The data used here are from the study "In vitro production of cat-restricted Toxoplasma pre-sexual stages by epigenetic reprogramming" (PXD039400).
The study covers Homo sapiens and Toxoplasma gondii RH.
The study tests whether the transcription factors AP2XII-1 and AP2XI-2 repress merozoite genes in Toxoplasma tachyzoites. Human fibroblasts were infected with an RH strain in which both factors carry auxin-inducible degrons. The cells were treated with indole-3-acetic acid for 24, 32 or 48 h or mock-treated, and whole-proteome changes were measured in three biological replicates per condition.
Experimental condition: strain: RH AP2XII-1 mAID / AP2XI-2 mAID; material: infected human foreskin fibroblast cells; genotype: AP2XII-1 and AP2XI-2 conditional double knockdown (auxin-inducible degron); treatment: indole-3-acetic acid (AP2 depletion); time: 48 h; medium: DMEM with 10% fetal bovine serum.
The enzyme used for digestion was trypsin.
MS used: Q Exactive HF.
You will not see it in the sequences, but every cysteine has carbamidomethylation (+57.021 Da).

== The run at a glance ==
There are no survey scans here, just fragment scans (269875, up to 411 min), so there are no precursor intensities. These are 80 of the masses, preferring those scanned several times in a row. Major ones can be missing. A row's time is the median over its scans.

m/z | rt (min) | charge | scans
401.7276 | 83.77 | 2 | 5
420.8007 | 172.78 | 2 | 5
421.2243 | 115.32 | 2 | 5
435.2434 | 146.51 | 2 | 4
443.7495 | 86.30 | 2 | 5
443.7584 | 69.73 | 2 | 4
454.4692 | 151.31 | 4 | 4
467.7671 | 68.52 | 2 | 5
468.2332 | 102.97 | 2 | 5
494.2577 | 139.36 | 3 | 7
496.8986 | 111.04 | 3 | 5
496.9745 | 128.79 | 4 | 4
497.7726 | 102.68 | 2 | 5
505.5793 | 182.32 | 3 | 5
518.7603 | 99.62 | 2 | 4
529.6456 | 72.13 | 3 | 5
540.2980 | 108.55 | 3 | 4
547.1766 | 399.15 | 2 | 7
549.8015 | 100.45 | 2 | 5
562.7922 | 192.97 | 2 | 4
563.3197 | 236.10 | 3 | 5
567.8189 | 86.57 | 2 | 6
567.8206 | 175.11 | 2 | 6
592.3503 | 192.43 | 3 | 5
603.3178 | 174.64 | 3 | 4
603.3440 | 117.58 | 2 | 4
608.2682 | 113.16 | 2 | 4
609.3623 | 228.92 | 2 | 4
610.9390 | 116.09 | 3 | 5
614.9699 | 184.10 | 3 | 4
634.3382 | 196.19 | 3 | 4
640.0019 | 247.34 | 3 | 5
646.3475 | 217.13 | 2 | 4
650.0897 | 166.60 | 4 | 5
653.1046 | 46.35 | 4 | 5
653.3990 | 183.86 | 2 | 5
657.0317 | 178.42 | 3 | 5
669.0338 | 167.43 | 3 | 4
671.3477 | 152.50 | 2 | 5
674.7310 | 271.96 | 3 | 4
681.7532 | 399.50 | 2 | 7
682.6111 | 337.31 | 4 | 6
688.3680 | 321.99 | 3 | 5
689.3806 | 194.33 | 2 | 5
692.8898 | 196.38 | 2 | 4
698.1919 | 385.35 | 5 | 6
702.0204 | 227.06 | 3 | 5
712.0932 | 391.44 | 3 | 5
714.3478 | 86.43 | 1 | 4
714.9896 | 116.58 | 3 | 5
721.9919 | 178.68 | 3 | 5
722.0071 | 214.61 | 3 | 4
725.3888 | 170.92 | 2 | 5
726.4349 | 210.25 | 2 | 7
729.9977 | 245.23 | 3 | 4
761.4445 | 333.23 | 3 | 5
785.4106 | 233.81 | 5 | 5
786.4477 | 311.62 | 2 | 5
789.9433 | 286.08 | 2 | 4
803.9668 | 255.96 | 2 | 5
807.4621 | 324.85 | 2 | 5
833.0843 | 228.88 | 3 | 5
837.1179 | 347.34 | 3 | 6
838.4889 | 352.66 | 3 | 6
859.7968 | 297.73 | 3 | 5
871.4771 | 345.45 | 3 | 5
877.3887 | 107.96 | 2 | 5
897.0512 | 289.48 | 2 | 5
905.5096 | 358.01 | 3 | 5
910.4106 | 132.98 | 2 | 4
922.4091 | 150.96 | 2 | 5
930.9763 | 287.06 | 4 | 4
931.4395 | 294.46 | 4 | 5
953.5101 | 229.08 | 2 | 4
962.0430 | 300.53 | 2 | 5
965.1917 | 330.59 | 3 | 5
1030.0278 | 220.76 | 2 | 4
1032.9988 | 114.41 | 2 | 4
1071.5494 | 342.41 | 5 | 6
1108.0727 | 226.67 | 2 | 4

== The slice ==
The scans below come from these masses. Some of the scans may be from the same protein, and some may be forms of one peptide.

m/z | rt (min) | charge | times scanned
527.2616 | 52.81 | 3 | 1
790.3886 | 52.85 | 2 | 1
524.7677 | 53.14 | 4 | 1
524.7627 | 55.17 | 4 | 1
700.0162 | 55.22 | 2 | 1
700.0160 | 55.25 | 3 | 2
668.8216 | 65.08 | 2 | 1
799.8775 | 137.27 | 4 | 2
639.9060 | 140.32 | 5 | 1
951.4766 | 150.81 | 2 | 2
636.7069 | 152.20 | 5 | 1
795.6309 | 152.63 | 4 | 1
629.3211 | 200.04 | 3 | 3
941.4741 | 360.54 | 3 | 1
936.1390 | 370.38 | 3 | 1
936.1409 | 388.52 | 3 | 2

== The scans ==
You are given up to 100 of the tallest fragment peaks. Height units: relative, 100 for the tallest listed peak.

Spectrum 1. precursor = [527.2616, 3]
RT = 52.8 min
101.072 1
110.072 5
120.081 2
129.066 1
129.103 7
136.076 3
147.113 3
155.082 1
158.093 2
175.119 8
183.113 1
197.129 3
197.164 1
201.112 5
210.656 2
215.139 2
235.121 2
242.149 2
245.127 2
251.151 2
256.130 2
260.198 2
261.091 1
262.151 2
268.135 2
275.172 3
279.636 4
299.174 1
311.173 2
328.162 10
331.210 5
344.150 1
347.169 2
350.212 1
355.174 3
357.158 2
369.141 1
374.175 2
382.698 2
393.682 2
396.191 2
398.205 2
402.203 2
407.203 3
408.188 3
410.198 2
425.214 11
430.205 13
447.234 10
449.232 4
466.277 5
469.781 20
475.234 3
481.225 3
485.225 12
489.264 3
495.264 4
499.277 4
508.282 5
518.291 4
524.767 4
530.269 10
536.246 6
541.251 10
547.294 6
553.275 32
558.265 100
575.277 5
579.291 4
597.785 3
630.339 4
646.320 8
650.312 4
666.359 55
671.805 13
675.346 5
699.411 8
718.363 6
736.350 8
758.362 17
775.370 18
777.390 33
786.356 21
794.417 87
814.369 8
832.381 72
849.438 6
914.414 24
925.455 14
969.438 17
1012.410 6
Candidates, best first: {"SRGEQPMQLQYSR": "very strong, 99%"}
Peaks accounted for: {"immonium Q": 101.07, "immonium Y": 136.08, "y(1)-NH3": 158.09, "y(1)": 175.12, "int(QL)": 242.15, "y(2)-NH3": 245.13, "y(2)": 262.15, "y(4)-H2O++": 268.14, "b(5)++": 279.64, "b(6)++": 328.16, "int(QPM)": 357.16, "b(7)++": 393.68, "y(3)-H2O": 407.20, "y(3)-NH3": 408.19, "y(3)": 425.21, "b(4)": 430.21, "a(5)": 530.27, "y(4)-NH3": 536.25, "y(4)": 553.28, "b(5)": 558.27, "y(5)": 666.36, "a(7)": 758.36, "y(6)-NH3": 777.39, "b(7)": 786.36, "y(6)": 794.42, "b(8)": 914.41, "y(7)": 925.46}

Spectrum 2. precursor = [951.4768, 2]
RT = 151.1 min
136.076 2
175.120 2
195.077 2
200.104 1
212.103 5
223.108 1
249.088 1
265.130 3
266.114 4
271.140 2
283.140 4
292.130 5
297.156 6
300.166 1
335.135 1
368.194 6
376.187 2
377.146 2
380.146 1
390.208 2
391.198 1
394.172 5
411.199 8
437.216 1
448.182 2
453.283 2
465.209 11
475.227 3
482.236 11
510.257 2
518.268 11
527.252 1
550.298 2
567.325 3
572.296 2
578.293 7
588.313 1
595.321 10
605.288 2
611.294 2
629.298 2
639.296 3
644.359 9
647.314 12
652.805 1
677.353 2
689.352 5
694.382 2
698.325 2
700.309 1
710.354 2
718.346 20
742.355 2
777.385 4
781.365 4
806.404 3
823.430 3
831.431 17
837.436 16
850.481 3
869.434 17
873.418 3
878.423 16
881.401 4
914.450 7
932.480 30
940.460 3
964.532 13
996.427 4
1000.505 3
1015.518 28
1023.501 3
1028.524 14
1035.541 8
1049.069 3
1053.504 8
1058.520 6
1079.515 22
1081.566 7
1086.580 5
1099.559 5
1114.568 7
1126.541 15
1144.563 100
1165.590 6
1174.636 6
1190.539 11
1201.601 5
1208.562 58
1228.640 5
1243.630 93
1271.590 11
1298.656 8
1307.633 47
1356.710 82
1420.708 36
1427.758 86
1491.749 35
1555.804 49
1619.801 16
Candidates, best first: {"NPAQALVEM[Oxidation]TLAEQQSR": "very strong, 99%"}
Peaks accounted for: {"y(1)": 175.12, "b(2)-NH3": 195.08, "b(2)": 212.10, "b(3)-H2O": 265.13, "b(3)-NH3": 266.11, "int(AQA)": 271.14, "b(3)": 283.14, "int(PAQ)": 297.16, "int(PAQA)": 368.19, "y(3)": 390.21, "b(4)-NH3": 394.17, "b(4)": 411.20, "b(5)-NH3": 465.21, "b(5)": 482.24, "y(4)": 518.27, "a(6)": 567.33, "b(6)-NH3": 578.29, "b(6)": 595.32, "y(5)-H2O": 629.30, "y(5)": 647.31, "b(7)": 694.38, "y(6)": 718.35, "b(8)-NH3": 806.40, "b(8)": 823.43, "y(7)": 831.43, "y(8)": 932.48, "y(9)-CH4SO": 1015.52, "b(10)-H2O": 1053.50, "y(9)": 1079.52, "y(10)-CH4SO": 1144.56, "y(10)-H2O": 1190.54, "y(10)": 1208.56, "y(11)-CH4SO": 1243.63, "y(11)": 1307.63, "y(12)-CH4SO": 1356.71, "y(12)": 1420.71, "y(13)-CH4SO": 1427.76, "y(13)": 1491.75, "y(14)-CH4SO": 1555.80, "y(14)": 1619.80}

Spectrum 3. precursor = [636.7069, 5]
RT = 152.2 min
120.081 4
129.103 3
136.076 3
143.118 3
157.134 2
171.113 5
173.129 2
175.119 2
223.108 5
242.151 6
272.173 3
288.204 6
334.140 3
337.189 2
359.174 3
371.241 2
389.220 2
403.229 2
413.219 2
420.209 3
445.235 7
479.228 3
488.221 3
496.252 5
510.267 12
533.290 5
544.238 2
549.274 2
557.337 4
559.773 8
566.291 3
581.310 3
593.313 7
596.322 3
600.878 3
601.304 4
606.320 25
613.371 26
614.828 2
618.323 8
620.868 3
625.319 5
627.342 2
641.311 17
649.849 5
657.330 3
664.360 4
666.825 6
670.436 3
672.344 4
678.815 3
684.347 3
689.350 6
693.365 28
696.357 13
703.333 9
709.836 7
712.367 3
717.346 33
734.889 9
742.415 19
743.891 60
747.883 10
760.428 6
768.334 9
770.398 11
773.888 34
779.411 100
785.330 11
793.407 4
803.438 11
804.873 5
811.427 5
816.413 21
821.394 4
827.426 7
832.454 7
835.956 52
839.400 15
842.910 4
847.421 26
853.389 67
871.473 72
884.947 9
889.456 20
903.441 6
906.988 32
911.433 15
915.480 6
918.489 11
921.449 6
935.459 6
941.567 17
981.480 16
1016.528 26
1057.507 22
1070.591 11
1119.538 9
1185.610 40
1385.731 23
Candidates, best first: {"IAMGVETPNGLNCEFLTVDHKPDMPHEK": "strong, 90%"}
Peaks accounted for: {"immonium F": 120.08, "y(1)-H2O": 129.10, "a(2)": 157.13, "int(AMGV)": 359.17, "y(3)": 413.22, "int(PNGLN)": 496.25, "y(4)": 510.27, "y(9)++": 559.77, "b(6)": 601.30, "y(5)": 641.31, "y(11)++": 666.83, "b(7)-H2O": 684.35, "y(12)++": 717.35, "y(13)++": 773.89, "y(14)++": 847.42, "y(7)": 853.39, "y(15)-NH3++": 903.44, "y(8)": 981.48}

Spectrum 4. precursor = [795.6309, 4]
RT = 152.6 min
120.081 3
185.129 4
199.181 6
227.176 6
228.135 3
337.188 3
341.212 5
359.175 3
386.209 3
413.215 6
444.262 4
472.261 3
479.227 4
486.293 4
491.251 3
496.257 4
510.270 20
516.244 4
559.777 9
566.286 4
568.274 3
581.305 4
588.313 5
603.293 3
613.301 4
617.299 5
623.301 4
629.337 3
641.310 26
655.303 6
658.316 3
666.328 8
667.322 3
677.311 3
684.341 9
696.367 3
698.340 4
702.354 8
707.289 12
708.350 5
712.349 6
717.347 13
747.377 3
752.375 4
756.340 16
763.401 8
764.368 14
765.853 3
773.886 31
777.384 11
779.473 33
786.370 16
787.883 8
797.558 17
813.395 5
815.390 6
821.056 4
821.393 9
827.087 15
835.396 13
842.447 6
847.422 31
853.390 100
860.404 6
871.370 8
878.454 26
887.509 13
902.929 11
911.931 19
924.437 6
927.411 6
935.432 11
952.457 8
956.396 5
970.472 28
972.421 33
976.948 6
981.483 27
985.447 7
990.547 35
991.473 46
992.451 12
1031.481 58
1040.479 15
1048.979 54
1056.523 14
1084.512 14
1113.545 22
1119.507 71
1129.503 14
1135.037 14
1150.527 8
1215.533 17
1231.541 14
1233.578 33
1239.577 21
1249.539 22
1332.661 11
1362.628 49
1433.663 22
The same neutral mass as scan 3, in a different charge state and at about the same time. Recurring here: scan 3's y(4), y(5), y(7), y(8), y(9)++, y(12)++, y(13)++ and y(14)++.
Candidates, best first: {"IAMGVETPNGLNCEFLTVDHKPDMPHEK": "very strong, 99%"}
Peaks accounted for: {"immonium F": 120.08, "b(2)": 185.13, "int(LN)": 228.14, "int(AMGV)": 359.18, "y(3)": 413.22, "b(5)": 472.26, "y(8)++": 491.25, "int(PNGLN)": 496.26, "y(4)": 510.27, "y(9)++": 559.78, "y(10)++": 617.30, "y(5)-H2O": 623.30, "y(5)": 641.31, "y(11)-NH3++": 658.32, "b(7)-H2O": 684.34, "b(7)": 702.35, "int(PDMPHE)": 707.29, "y(12)-H2O++": 708.35, "y(12)++": 717.35, "y(6)": 756.34, "y(13)++": 773.89, "y(14)++": 847.42, "y(7)": 853.39, "y(22)+++": 860.40, "y(15)-H2O++": 902.93, "y(15)++": 911.93, "b(10)-H2O": 952.46, "b(10)": 970.47, "y(8)": 981.48, "y(17)-NH3++": 1040.48, "y(17)++": 1048.98, "y(10)": 1233.58, "y(21)++": 1239.58, "y(11)": 1332.66, "y(12)": 1433.66}

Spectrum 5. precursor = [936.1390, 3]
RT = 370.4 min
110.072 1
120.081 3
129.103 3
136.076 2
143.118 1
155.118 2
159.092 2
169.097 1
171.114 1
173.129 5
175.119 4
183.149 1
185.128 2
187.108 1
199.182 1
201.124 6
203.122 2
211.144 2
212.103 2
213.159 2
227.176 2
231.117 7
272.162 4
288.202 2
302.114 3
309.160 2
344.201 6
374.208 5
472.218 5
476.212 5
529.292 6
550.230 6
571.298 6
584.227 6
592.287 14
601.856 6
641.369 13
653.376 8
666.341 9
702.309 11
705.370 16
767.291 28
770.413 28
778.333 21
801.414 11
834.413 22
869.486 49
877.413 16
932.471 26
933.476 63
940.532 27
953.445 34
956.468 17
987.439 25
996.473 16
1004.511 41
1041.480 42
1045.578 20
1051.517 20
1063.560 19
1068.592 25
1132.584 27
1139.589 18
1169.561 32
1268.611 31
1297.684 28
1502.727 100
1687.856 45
Candidates, best first: {"VMILATDGLWDVMSAAQAVEIAM[Oxidation]QAR": "strong, 90%"}
Peaks accounted for: {"immonium W": 159.09, "y(1)": 175.12, "a(2)": 203.12, "b(2)": 231.12, "b(3)": 344.20, "y(3)": 374.21, "int(DGLW)": 472.22, "y(5)": 592.29, "y(6)-CH4SO": 641.37, "y(6)": 705.37, "y(7)-CH4SO": 770.41, "b(8)": 801.41, "y(7)": 834.41, "y(8)-CH4SO": 869.49, "y(8)": 933.48, "y(9)": 1004.51, "y(10)": 1132.58, "y(13)-CH4SO": 1297.68}

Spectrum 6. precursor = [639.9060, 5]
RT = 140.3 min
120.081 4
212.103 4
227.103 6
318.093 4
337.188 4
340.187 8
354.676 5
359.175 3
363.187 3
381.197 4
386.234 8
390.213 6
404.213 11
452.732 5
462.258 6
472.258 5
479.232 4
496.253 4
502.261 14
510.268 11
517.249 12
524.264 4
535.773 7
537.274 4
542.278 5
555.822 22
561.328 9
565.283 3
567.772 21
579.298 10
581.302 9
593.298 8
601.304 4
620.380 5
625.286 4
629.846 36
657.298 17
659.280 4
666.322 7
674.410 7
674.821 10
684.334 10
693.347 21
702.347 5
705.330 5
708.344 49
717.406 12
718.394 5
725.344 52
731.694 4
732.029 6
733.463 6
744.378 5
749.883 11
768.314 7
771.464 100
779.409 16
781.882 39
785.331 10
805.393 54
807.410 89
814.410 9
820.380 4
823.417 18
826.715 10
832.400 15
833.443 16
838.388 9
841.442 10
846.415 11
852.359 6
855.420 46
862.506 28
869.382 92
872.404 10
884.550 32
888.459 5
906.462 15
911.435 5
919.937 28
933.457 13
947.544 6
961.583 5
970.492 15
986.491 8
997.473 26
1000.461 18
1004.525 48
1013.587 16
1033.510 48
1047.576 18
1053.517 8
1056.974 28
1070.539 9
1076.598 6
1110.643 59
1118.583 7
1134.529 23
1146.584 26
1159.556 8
Against scan 3, the neutral mass is about 16.00 Da heavier. Shared peaks include scan 3's b(6) and y(4). Shifted by that mass, divided by the ion's charge: that scan's y(5) to 657.30, y(7) to 869.38, y(8) to 997.47, y(9)++ to 567.77, y(11)++ to 674.82.
Candidates, best first: {"IAMGVETPNGLNCEFLTVDHKPDM[Oxidation]PHEK": "very strong, 99%"}
Peaks accounted for: {"immonium F": 120.08, "int(AMGV)": 359.18, "b(5)": 472.26, "int(PNGLN)": 496.25, "y(4)": 510.27, "y(9)-CH4SO++": 535.77, "y(9)++": 567.77, "b(6)": 601.30, "y(10)++": 625.29, "y(5)": 657.30, "y(11)++": 674.82, "b(7)-H2O": 684.33, "y(12)-CH4SO++": 693.35, "b(7)": 702.35, "y(12)++": 725.34, "y(13)-CH4SO++": 749.88, "y(13)++": 781.88, "y(14)-CH4SO++": 823.42, "y(14)-H2O++": 846.42, "y(7)-NH3": 852.36, "y(14)++": 855.42, "y(7)": 869.38, "y(15)-NH3++": 911.44, "y(15)++": 919.94, "y(8)": 997.47, "y(17)++": 1056.97, "y(9)-CH4SO": 1070.54, "y(9)": 1134.53}

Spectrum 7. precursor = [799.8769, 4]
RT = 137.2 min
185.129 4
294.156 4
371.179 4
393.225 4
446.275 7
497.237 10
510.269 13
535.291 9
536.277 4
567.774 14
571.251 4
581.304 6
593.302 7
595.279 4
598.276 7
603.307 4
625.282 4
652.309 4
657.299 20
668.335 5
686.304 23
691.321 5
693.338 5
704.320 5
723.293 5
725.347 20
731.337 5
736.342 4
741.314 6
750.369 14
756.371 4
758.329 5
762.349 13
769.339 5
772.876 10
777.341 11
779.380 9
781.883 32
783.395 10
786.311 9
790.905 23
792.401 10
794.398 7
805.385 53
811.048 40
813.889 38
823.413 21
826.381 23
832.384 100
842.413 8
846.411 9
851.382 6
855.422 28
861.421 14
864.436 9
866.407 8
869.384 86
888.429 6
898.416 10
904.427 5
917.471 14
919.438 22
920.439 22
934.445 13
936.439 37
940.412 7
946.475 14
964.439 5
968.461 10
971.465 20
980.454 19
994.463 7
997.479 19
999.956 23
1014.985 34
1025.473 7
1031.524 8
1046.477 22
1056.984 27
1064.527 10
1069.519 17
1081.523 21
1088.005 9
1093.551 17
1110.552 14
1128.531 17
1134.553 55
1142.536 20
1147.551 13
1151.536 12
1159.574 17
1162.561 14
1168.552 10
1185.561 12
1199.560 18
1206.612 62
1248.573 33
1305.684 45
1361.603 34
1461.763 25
Compared with scan 6, this peptide measures about 0.98 Da heavier. Recurring here: scan 6's y(8), y(9), y(9)++, y(10)++, y(12)++, y(13)++, y(14)++ and y(17)++.
Candidates, best first: {"IAMGVETPN[Deamidated]GLNCEFLTVDHKPDM[Oxidation]PHEK": "moderate, 80%", "none of these": "very weak, 20%"}
Peaks accounted for: {"b(2)": 185.13, "int(PN[Deamidated]GLN)": 497.24, "y(4)": 510.27, "y(9)++": 567.77, "y(5)-CH4SO": 593.30, "y(10)++": 625.28, "y(5)": 657.30, "y(12)++": 725.35, "y(13)-H2O++": 772.88, "y(13)++": 781.88, "y(7)-CH4SO": 805.39, "y(21)+++": 832.38, "y(14)-H2O++": 846.41, "y(7)-H2O": 851.38, "y(14)++": 855.42, "y(7)": 869.38, "b(10)": 971.47, "y(8)-NH3": 980.45, "y(8)": 997.48, "y(16)++": 999.96, "y(17)++": 1056.98, "y(9)": 1134.55, "y(10)-CH4SO": 1185.56, "y(20)++": 1199.56}

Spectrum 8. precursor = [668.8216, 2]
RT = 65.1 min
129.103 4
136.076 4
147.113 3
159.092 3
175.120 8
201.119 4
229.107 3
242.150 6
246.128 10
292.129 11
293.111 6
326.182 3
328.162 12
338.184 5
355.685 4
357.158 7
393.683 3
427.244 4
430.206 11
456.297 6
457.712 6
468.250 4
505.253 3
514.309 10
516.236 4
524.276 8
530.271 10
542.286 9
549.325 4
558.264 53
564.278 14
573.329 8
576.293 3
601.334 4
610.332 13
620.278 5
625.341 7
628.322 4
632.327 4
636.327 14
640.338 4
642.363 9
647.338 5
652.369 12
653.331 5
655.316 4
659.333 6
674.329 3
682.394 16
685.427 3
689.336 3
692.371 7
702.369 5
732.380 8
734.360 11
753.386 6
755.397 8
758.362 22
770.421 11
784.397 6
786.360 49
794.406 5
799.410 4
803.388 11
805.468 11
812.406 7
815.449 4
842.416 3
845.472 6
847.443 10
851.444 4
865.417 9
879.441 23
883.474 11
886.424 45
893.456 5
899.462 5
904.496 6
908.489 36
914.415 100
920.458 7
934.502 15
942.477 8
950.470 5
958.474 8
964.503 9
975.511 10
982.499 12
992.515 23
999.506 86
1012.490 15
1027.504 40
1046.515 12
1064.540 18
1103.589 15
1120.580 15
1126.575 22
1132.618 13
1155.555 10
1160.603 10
Compared with scan 1, the neutral mass is about 243.13 Da lighter. The peaks in common include scan 1's b(4), b(5), b(6)++, b(7), b(7)++ and b(8).
Candidates, best first: {"SRGEQPMQLQY": "very strong, 98%"}
Peaks accounted for: {"immonium Y": 136.08, "y(2)-H2O": 292.13, "y(2)-NH3": 293.11, "b(6)++": 328.16, "int(QPM)": 357.16, "b(7)++": 393.68, "b(4)": 430.21, "b(8)++": 457.71, "b(9)-H2O++": 505.25, "a(5)": 530.27, "b(5)": 558.26, "b(6)": 655.32, "a(7)": 758.36, "b(7)": 786.36, "a(8)": 886.42, "b(8)": 914.42, "a(9)": 999.51, "b(9)": 1027.50, "b(10)": 1155.56}

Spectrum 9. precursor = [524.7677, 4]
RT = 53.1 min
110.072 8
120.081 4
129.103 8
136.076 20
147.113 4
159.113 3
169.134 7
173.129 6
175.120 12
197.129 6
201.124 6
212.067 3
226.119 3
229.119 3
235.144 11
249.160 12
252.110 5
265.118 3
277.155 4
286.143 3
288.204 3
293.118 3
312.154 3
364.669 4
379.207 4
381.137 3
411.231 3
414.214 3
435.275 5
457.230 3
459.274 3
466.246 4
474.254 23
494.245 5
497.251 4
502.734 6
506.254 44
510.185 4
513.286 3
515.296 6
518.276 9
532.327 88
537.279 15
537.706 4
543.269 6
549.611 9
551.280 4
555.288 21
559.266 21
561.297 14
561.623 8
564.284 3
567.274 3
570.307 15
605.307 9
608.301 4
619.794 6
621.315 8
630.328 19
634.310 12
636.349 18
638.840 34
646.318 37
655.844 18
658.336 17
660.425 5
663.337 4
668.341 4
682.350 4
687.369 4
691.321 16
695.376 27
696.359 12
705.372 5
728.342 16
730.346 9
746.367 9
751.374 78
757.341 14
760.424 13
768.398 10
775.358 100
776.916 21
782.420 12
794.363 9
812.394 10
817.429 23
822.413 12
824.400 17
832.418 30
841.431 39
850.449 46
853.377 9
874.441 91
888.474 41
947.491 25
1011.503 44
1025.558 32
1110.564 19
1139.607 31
Candidates, best first: {"NGGSVEYLHNHNNKPFIR": "very strong, 99%"}
Peaks accounted for: {"immonium H": 110.07, "immonium F": 120.08, "immonium Y": 136.08, "y(1)": 175.12, "b(3)-NH3": 212.07, "y(2)": 288.20, "int(YLH)": 414.21, "y(3)": 435.28, "int(HNNK)": 494.25, "y(8)++": 513.29, "y(4)-NH3": 515.30, "y(12)+++": 518.28, "y(4)": 532.33, "y(13)+++": 561.30, "y(9)++": 570.31, "y(10)-NH3++": 630.33, "y(10)++": 638.84, "y(5)": 660.43, "y(11)++": 695.38, "y(12)-NH3++": 768.40, "y(12)++": 776.92, "y(13)-H2O++": 832.42, "y(13)++": 841.43, "y(8)": 1025.56, "y(9)": 1139.61}

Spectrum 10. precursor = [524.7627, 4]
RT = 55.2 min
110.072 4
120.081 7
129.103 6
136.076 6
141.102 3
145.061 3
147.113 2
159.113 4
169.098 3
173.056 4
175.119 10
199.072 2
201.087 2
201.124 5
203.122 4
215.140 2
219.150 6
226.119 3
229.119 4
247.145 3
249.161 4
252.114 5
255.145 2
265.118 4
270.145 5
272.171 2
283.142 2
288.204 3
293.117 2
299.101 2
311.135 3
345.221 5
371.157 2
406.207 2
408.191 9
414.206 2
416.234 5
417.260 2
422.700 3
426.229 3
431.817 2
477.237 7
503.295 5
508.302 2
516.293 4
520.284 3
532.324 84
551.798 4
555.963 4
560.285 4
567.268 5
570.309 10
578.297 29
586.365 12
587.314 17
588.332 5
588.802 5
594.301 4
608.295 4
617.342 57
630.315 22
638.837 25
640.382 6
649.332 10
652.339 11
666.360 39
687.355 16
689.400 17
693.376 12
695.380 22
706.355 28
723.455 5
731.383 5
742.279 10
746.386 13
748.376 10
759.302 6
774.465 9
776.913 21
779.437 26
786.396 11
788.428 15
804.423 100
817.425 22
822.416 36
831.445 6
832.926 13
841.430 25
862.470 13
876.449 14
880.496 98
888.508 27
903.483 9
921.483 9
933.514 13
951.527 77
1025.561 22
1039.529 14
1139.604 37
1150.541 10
Same precursor as scan 9, but 2 min later. Recurring here: scan 9's y(4), y(8), y(9), y(9)++, y(10)++, y(11)++, y(12)++ and y(13)++.
Candidates, best first: {"NGGSVEYLHNHNNKPFIR": "strong, 90%"}
Peaks accounted for: {"immonium H": 110.07, "immonium F": 120.08, "immonium Y": 136.08, "y(1)": 175.12, "y(2)": 288.20, "b(4)-NH3": 299.10, "y(3)-H2O": 417.26, "y(10)+++": 426.23, "y(4)": 532.32, "y(9)++": 570.31, "y(10)++": 638.84, "y(11)++": 695.38, "y(6)": 774.47, "y(12)++": 776.91, "y(13)-NH3++": 832.93, "y(13)++": 841.43, "y(7)": 888.51, "y(8)": 1025.56, "y(9)": 1139.60}

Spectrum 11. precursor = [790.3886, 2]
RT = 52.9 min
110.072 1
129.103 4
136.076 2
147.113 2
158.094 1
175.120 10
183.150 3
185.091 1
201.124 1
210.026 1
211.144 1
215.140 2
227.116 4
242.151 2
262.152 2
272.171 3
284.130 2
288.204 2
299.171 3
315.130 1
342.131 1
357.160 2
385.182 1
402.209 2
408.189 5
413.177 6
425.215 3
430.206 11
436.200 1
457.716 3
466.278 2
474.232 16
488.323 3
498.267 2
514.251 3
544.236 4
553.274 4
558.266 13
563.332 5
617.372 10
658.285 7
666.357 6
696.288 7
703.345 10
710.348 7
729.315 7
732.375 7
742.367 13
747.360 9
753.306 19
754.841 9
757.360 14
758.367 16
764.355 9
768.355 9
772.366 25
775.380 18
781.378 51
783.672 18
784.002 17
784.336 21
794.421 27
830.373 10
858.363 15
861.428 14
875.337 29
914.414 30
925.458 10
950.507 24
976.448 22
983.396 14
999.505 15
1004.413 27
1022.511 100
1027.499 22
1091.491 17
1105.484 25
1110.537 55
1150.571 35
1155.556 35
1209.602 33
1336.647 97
The same neutral mass as scan 1, in a different charge state and at about the same time. Shared peaks include scan 1's b(8), y(1), y(2), y(3), y(4), y(5), y(6) and y(7).
Candidates, best first: {"SRGEQPMQLQYSR": "very strong, 99%"}
Peaks accounted for: {"immonium Y": 136.08, "y(1)-NH3": 158.09, "y(1)": 175.12, "b(2)-NH3": 227.12, "y(2)": 262.15, "int(GEQ)": 315.13, "int(QPM)": 357.16, "a(4)": 402.21, "y(3)-NH3": 408.19, "b(4)-NH3": 413.18, "y(3)": 425.22, "b(4)": 430.21, "b(8)++": 457.72, "b(9)++": 514.25, "y(4)": 553.27, "b(5)": 558.27, "y(5)": 666.36, "b(7)-H2O": 768.36, "p-H2O++": 781.38, "y(6)": 794.42, "b(8)": 914.41, "y(7)": 925.46, "a(9)": 999.51, "y(8)": 1022.51, "b(9)": 1027.50, "y(9)": 1150.57, "b(10)": 1155.56, "y(11)": 1336.65}
Probably co-isolated: LQGAVCGVSSGPPPPR/2 at m/z 789.91, with b(2) 242.15, y(2) 272.17, b(3) 299.17, y(4) 466.28, y(5) 563.33, y(10) 950.51, y(11) 1110.54, y(12) 1209.60

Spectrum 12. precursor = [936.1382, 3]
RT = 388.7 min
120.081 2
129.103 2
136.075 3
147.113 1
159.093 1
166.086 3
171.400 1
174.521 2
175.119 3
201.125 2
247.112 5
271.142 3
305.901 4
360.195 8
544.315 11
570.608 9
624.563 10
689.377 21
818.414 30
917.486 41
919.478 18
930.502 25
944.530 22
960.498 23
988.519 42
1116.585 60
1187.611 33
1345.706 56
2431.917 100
Candidates, best first: {"VM[Oxidation]ILATDGLWDVMSAAQAVEIAMQAR": "strong, 90%"}
Peaks accounted for: {"immonium W": 159.09, "y(1)": 175.12, "b(2)": 247.11, "int(AAQ)": 271.14, "b(3)": 360.20, "b(5)": 544.32, "y(6)": 689.38, "y(7)": 818.41, "y(8)": 917.49, "b(9)": 930.50, "y(9)": 988.52, "b(10)": 1116.59, "y(11)": 1187.61, "y(13)": 1345.71}

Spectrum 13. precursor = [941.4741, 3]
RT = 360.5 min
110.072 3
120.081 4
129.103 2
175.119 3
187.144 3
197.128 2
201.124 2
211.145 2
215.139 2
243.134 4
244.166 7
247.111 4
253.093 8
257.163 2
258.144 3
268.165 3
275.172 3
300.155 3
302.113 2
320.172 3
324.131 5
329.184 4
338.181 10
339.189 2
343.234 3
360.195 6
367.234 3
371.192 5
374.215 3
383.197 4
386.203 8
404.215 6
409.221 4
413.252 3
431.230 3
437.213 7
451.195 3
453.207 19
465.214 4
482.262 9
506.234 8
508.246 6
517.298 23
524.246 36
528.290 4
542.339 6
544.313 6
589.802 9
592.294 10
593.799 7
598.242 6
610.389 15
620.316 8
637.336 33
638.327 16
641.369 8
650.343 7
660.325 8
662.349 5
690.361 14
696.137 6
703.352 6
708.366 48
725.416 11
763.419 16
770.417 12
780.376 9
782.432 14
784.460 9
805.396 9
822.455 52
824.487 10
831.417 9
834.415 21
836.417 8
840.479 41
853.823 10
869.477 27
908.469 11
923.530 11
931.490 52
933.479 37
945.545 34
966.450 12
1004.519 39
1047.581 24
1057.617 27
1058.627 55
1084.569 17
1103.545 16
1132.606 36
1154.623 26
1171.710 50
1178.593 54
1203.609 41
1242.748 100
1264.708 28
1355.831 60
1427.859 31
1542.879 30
Relative to scan 5, the neutral mass is about 16.01 Da heavier. Recurring here: that scan's y(1), y(3), y(7), y(8) and y(9).
Candidates, best first: {"VM[Oxidation]ILATDGLWDVMSAAQAVEIAM[Oxidation]QAR": "strong, 90%"}
Peaks accounted for: {"y(1)": 175.12, "b(2)": 247.11, "b(3)": 360.20, "y(3)": 374.22, "y(5)-CH4SO": 528.29, "b(5)": 544.31, "y(11)-NH3++": 593.80, "y(6)-CH4SO": 641.37, "y(7)-CH4SO": 770.42, "y(7)": 834.42, "y(8)": 933.48, "y(9)": 1004.52, "y(11)": 1203.61}

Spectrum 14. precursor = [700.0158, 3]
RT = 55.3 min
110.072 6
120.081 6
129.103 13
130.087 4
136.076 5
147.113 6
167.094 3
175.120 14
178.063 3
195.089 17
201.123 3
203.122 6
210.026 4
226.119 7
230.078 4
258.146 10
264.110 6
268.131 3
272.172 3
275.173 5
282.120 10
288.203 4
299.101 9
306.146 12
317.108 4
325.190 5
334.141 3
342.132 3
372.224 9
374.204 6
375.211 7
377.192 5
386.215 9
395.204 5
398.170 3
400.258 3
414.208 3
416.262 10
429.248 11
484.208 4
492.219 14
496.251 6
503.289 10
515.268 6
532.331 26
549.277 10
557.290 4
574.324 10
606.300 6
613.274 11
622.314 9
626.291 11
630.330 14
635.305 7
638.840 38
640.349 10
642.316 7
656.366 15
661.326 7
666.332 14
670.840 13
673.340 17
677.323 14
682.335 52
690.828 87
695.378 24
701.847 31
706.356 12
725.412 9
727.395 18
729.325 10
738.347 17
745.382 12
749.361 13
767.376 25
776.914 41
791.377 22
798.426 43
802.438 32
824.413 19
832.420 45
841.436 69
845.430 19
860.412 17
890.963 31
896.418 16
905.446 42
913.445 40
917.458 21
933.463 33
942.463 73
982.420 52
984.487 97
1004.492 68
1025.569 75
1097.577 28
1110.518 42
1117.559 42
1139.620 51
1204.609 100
Candidates, best first: {"N[Deamidated]GGSVEYLHNHNNKPFIR at M+1": "strong, 90%"}
Peaks accounted for: {"immonium H": 110.07, "immonium F": 120.08, "immonium Y": 136.08, "y(1)": 175.12, "b(3)": 230.08, "y(2)": 288.20, "b(4)-H2O": 299.10, "b(4)": 317.11, "b(5)-H2O": 398.17, "y(4)": 532.33, "y(10)-NH3++": 630.33, "y(10)++": 638.84, "y(11)++": 695.38, "y(12)++": 776.91, "y(13)-H2O++": 832.42, "y(13)++": 841.44, "y(14)++": 890.96, "b(16)-H2O++": 896.42, "y(8)": 1025.57, "y(9)": 1139.62}

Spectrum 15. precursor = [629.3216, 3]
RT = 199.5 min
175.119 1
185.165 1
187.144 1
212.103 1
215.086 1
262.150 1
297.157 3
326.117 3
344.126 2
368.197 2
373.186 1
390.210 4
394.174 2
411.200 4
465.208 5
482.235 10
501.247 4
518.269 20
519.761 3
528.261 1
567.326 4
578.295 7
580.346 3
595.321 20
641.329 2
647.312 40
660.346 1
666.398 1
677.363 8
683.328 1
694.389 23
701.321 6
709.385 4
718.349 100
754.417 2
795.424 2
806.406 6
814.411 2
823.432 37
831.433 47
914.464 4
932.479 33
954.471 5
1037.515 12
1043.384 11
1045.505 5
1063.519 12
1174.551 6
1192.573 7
Compared with scan 2, this peptide measures about 16.00 Da lighter. The peaks in common include that scan's b(8), y(1), y(3), y(4), y(5), y(6), y(7) and y(8). Shifted by that mass: scan 2's y(9) to 1063.52, y(10) to 1192.57.
Candidates, best first: {"NPAQALVEMTLAEQQSR": "very strong, 99%"}
Peaks accounted for: {"y(1)": 175.12, "b(2)": 212.10, "y(2)": 262.15, "int(PAQ)": 297.16, "y(3)-NH3": 373.19, "y(3)": 390.21, "b(4)-NH3": 394.17, "b(4)": 411.20, "b(5)-NH3": 465.21, "b(5)": 482.24, "y(4)-NH3": 501.25, "y(4)": 518.27, "a(6)": 567.33, "b(6)-NH3": 578.30, "int(PAQALV)": 580.35, "b(6)": 595.32, "y(5)": 647.31, "a(7)": 666.40, "b(7)-NH3": 677.36, "b(7)": 694.39, "y(6)-NH3": 701.32, "y(6)": 718.35, "b(8)-NH3": 806.41, "y(7)-NH3": 814.41, "b(8)": 823.43, "y(7)": 831.43, "y(8)-H2O": 914.46, "y(8)": 932.48, "b(9)": 954.47, "b(10)-H2O": 1037.52, "y(9)-H2O": 1045.51, "y(9)": 1063.52, "y(10)-H2O": 1174.55, "y(10)": 1192.57}

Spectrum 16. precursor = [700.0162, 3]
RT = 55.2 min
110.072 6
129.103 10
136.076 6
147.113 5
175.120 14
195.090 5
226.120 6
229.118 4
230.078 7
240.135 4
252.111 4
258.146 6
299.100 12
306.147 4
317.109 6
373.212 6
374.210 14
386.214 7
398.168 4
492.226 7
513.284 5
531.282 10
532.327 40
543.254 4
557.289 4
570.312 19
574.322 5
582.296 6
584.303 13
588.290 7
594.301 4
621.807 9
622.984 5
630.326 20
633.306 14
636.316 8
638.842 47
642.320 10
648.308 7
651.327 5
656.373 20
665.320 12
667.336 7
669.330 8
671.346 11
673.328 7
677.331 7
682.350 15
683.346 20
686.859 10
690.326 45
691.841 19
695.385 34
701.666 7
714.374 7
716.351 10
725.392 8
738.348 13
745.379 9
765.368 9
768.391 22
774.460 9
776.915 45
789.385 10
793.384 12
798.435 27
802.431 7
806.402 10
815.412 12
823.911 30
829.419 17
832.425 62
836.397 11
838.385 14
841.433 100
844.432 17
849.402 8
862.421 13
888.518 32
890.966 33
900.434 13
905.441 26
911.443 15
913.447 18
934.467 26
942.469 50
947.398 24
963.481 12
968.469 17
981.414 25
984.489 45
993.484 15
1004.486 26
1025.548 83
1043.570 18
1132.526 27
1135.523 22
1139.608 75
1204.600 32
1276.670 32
Candidates, best first: {"N[Deamidated]GGSVEYLHNHNNKPFIR at M+1": "strong, 90%"}
Peaks accounted for: {"immonium H": 110.07, "immonium Y": 136.08, "y(1)": 175.12, "int(VE)": 229.12, "b(3)": 230.08, "int(HN)": 252.11, "b(4)-H2O": 299.10, "b(4)": 317.11, "b(5)-H2O": 398.17, "y(8)++": 513.28, "y(4)": 532.33, "int(EYLH)": 543.25, "y(9)++": 570.31, "y(10)-NH3++": 630.33, "y(10)++": 638.84, "y(11)-NH3++": 686.86, "y(11)++": 695.39, "y(12)-NH3++": 768.39, "y(6)": 774.46, "y(12)++": 776.92, "y(13)-H2O++": 832.43, "y(13)++": 841.43, "y(7)": 888.52, "y(14)++": 890.97, "y(15)++": 934.47, "y(8)": 1025.55, "y(9)": 1139.61, "y(10)": 1276.67}

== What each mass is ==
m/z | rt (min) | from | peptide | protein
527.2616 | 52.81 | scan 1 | SRGEQPMQLQYSR | Serine-threonine phosophatase 2C (A0A0F7UXX2)
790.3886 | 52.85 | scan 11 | SRGEQPMQLQYSR | Serine-threonine phosophatase 2C (A0A0F7UXX2)
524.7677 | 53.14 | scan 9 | NGGSVEYLHNHNNKPFIR | Serine-threonine phosophatase 2C (A0A0F7UXX2)
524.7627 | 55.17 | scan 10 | NGGSVEYLHNHNNKPFIR | Serine-threonine phosophatase 2C (A0A0F7UXX2)
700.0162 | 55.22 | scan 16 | N[Deamidated]GGSVEYLHNHNNKPFIR at M+1 | Serine-threonine phosophatase 2C (A0A0F7UXX2)
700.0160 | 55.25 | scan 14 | N[Deamidated]GGSVEYLHNHNNKPFIR at M+1 | Serine-threonine phosophatase 2C (A0A0F7UXX2)
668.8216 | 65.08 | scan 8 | SRGEQPMQLQY | Serine-threonine phosophatase 2C (A0A0F7UXX2)
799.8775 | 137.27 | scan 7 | IAMGVETPN[Deamidated]GLNCEFLTVDHKPDM[Oxidation]PHEK (uncertain) | Serine-threonine phosophatase 2C (A0A0F7UXX2), if the peptide is right
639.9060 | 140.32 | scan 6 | IAMGVETPNGLNCEFLTVDHKPDM[Oxidation]PHEK | Serine-threonine phosophatase 2C (A0A0F7UXX2)
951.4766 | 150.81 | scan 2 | NPAQALVEM[Oxidation]TLAEQQSR | Serine-threonine phosophatase 2C (A0A0F7UXX2)
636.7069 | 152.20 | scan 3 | IAMGVETPNGLNCEFLTVDHKPDMPHEK | Serine-threonine phosophatase 2C (A0A0F7UXX2)
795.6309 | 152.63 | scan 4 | IAMGVETPNGLNCEFLTVDHKPDMPHEK | Serine-threonine phosophatase 2C (A0A0F7UXX2)
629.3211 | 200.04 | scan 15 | NPAQALVEMTLAEQQSR | Serine-threonine phosophatase 2C (A0A0F7UXX2)
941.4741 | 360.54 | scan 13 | VM[Oxidation]ILATDGLWDVMSAAQAVEIAM[Oxidation]QAR | Serine-threonine phosophatase 2C (A0A0F7UXX2)
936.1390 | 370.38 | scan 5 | VMILATDGLWDVMSAAQAVEIAM[Oxidation]QAR | Serine-threonine phosophatase 2C (A0A0F7UXX2)
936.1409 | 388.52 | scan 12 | VM[Oxidation]ILATDGLWDVMSAAQAVEIAMQAR | Serine-threonine phosophatase 2C (A0A0F7UXX2)

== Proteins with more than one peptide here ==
- Scans 1, 2, 3, 4, 5, 6, 8, 9, 10, 11, 12, 13, 14, 15 and 16: 6 peptides of Serine-threonine phosophatase 2C (BN1205_023920, A0A0F7UXX2, Toxoplasma gondii). These scans cover residues 167-194, 200-217, 226-238, 267-292 and 297-313 of its 331 residues. Scan 7 may belong here too.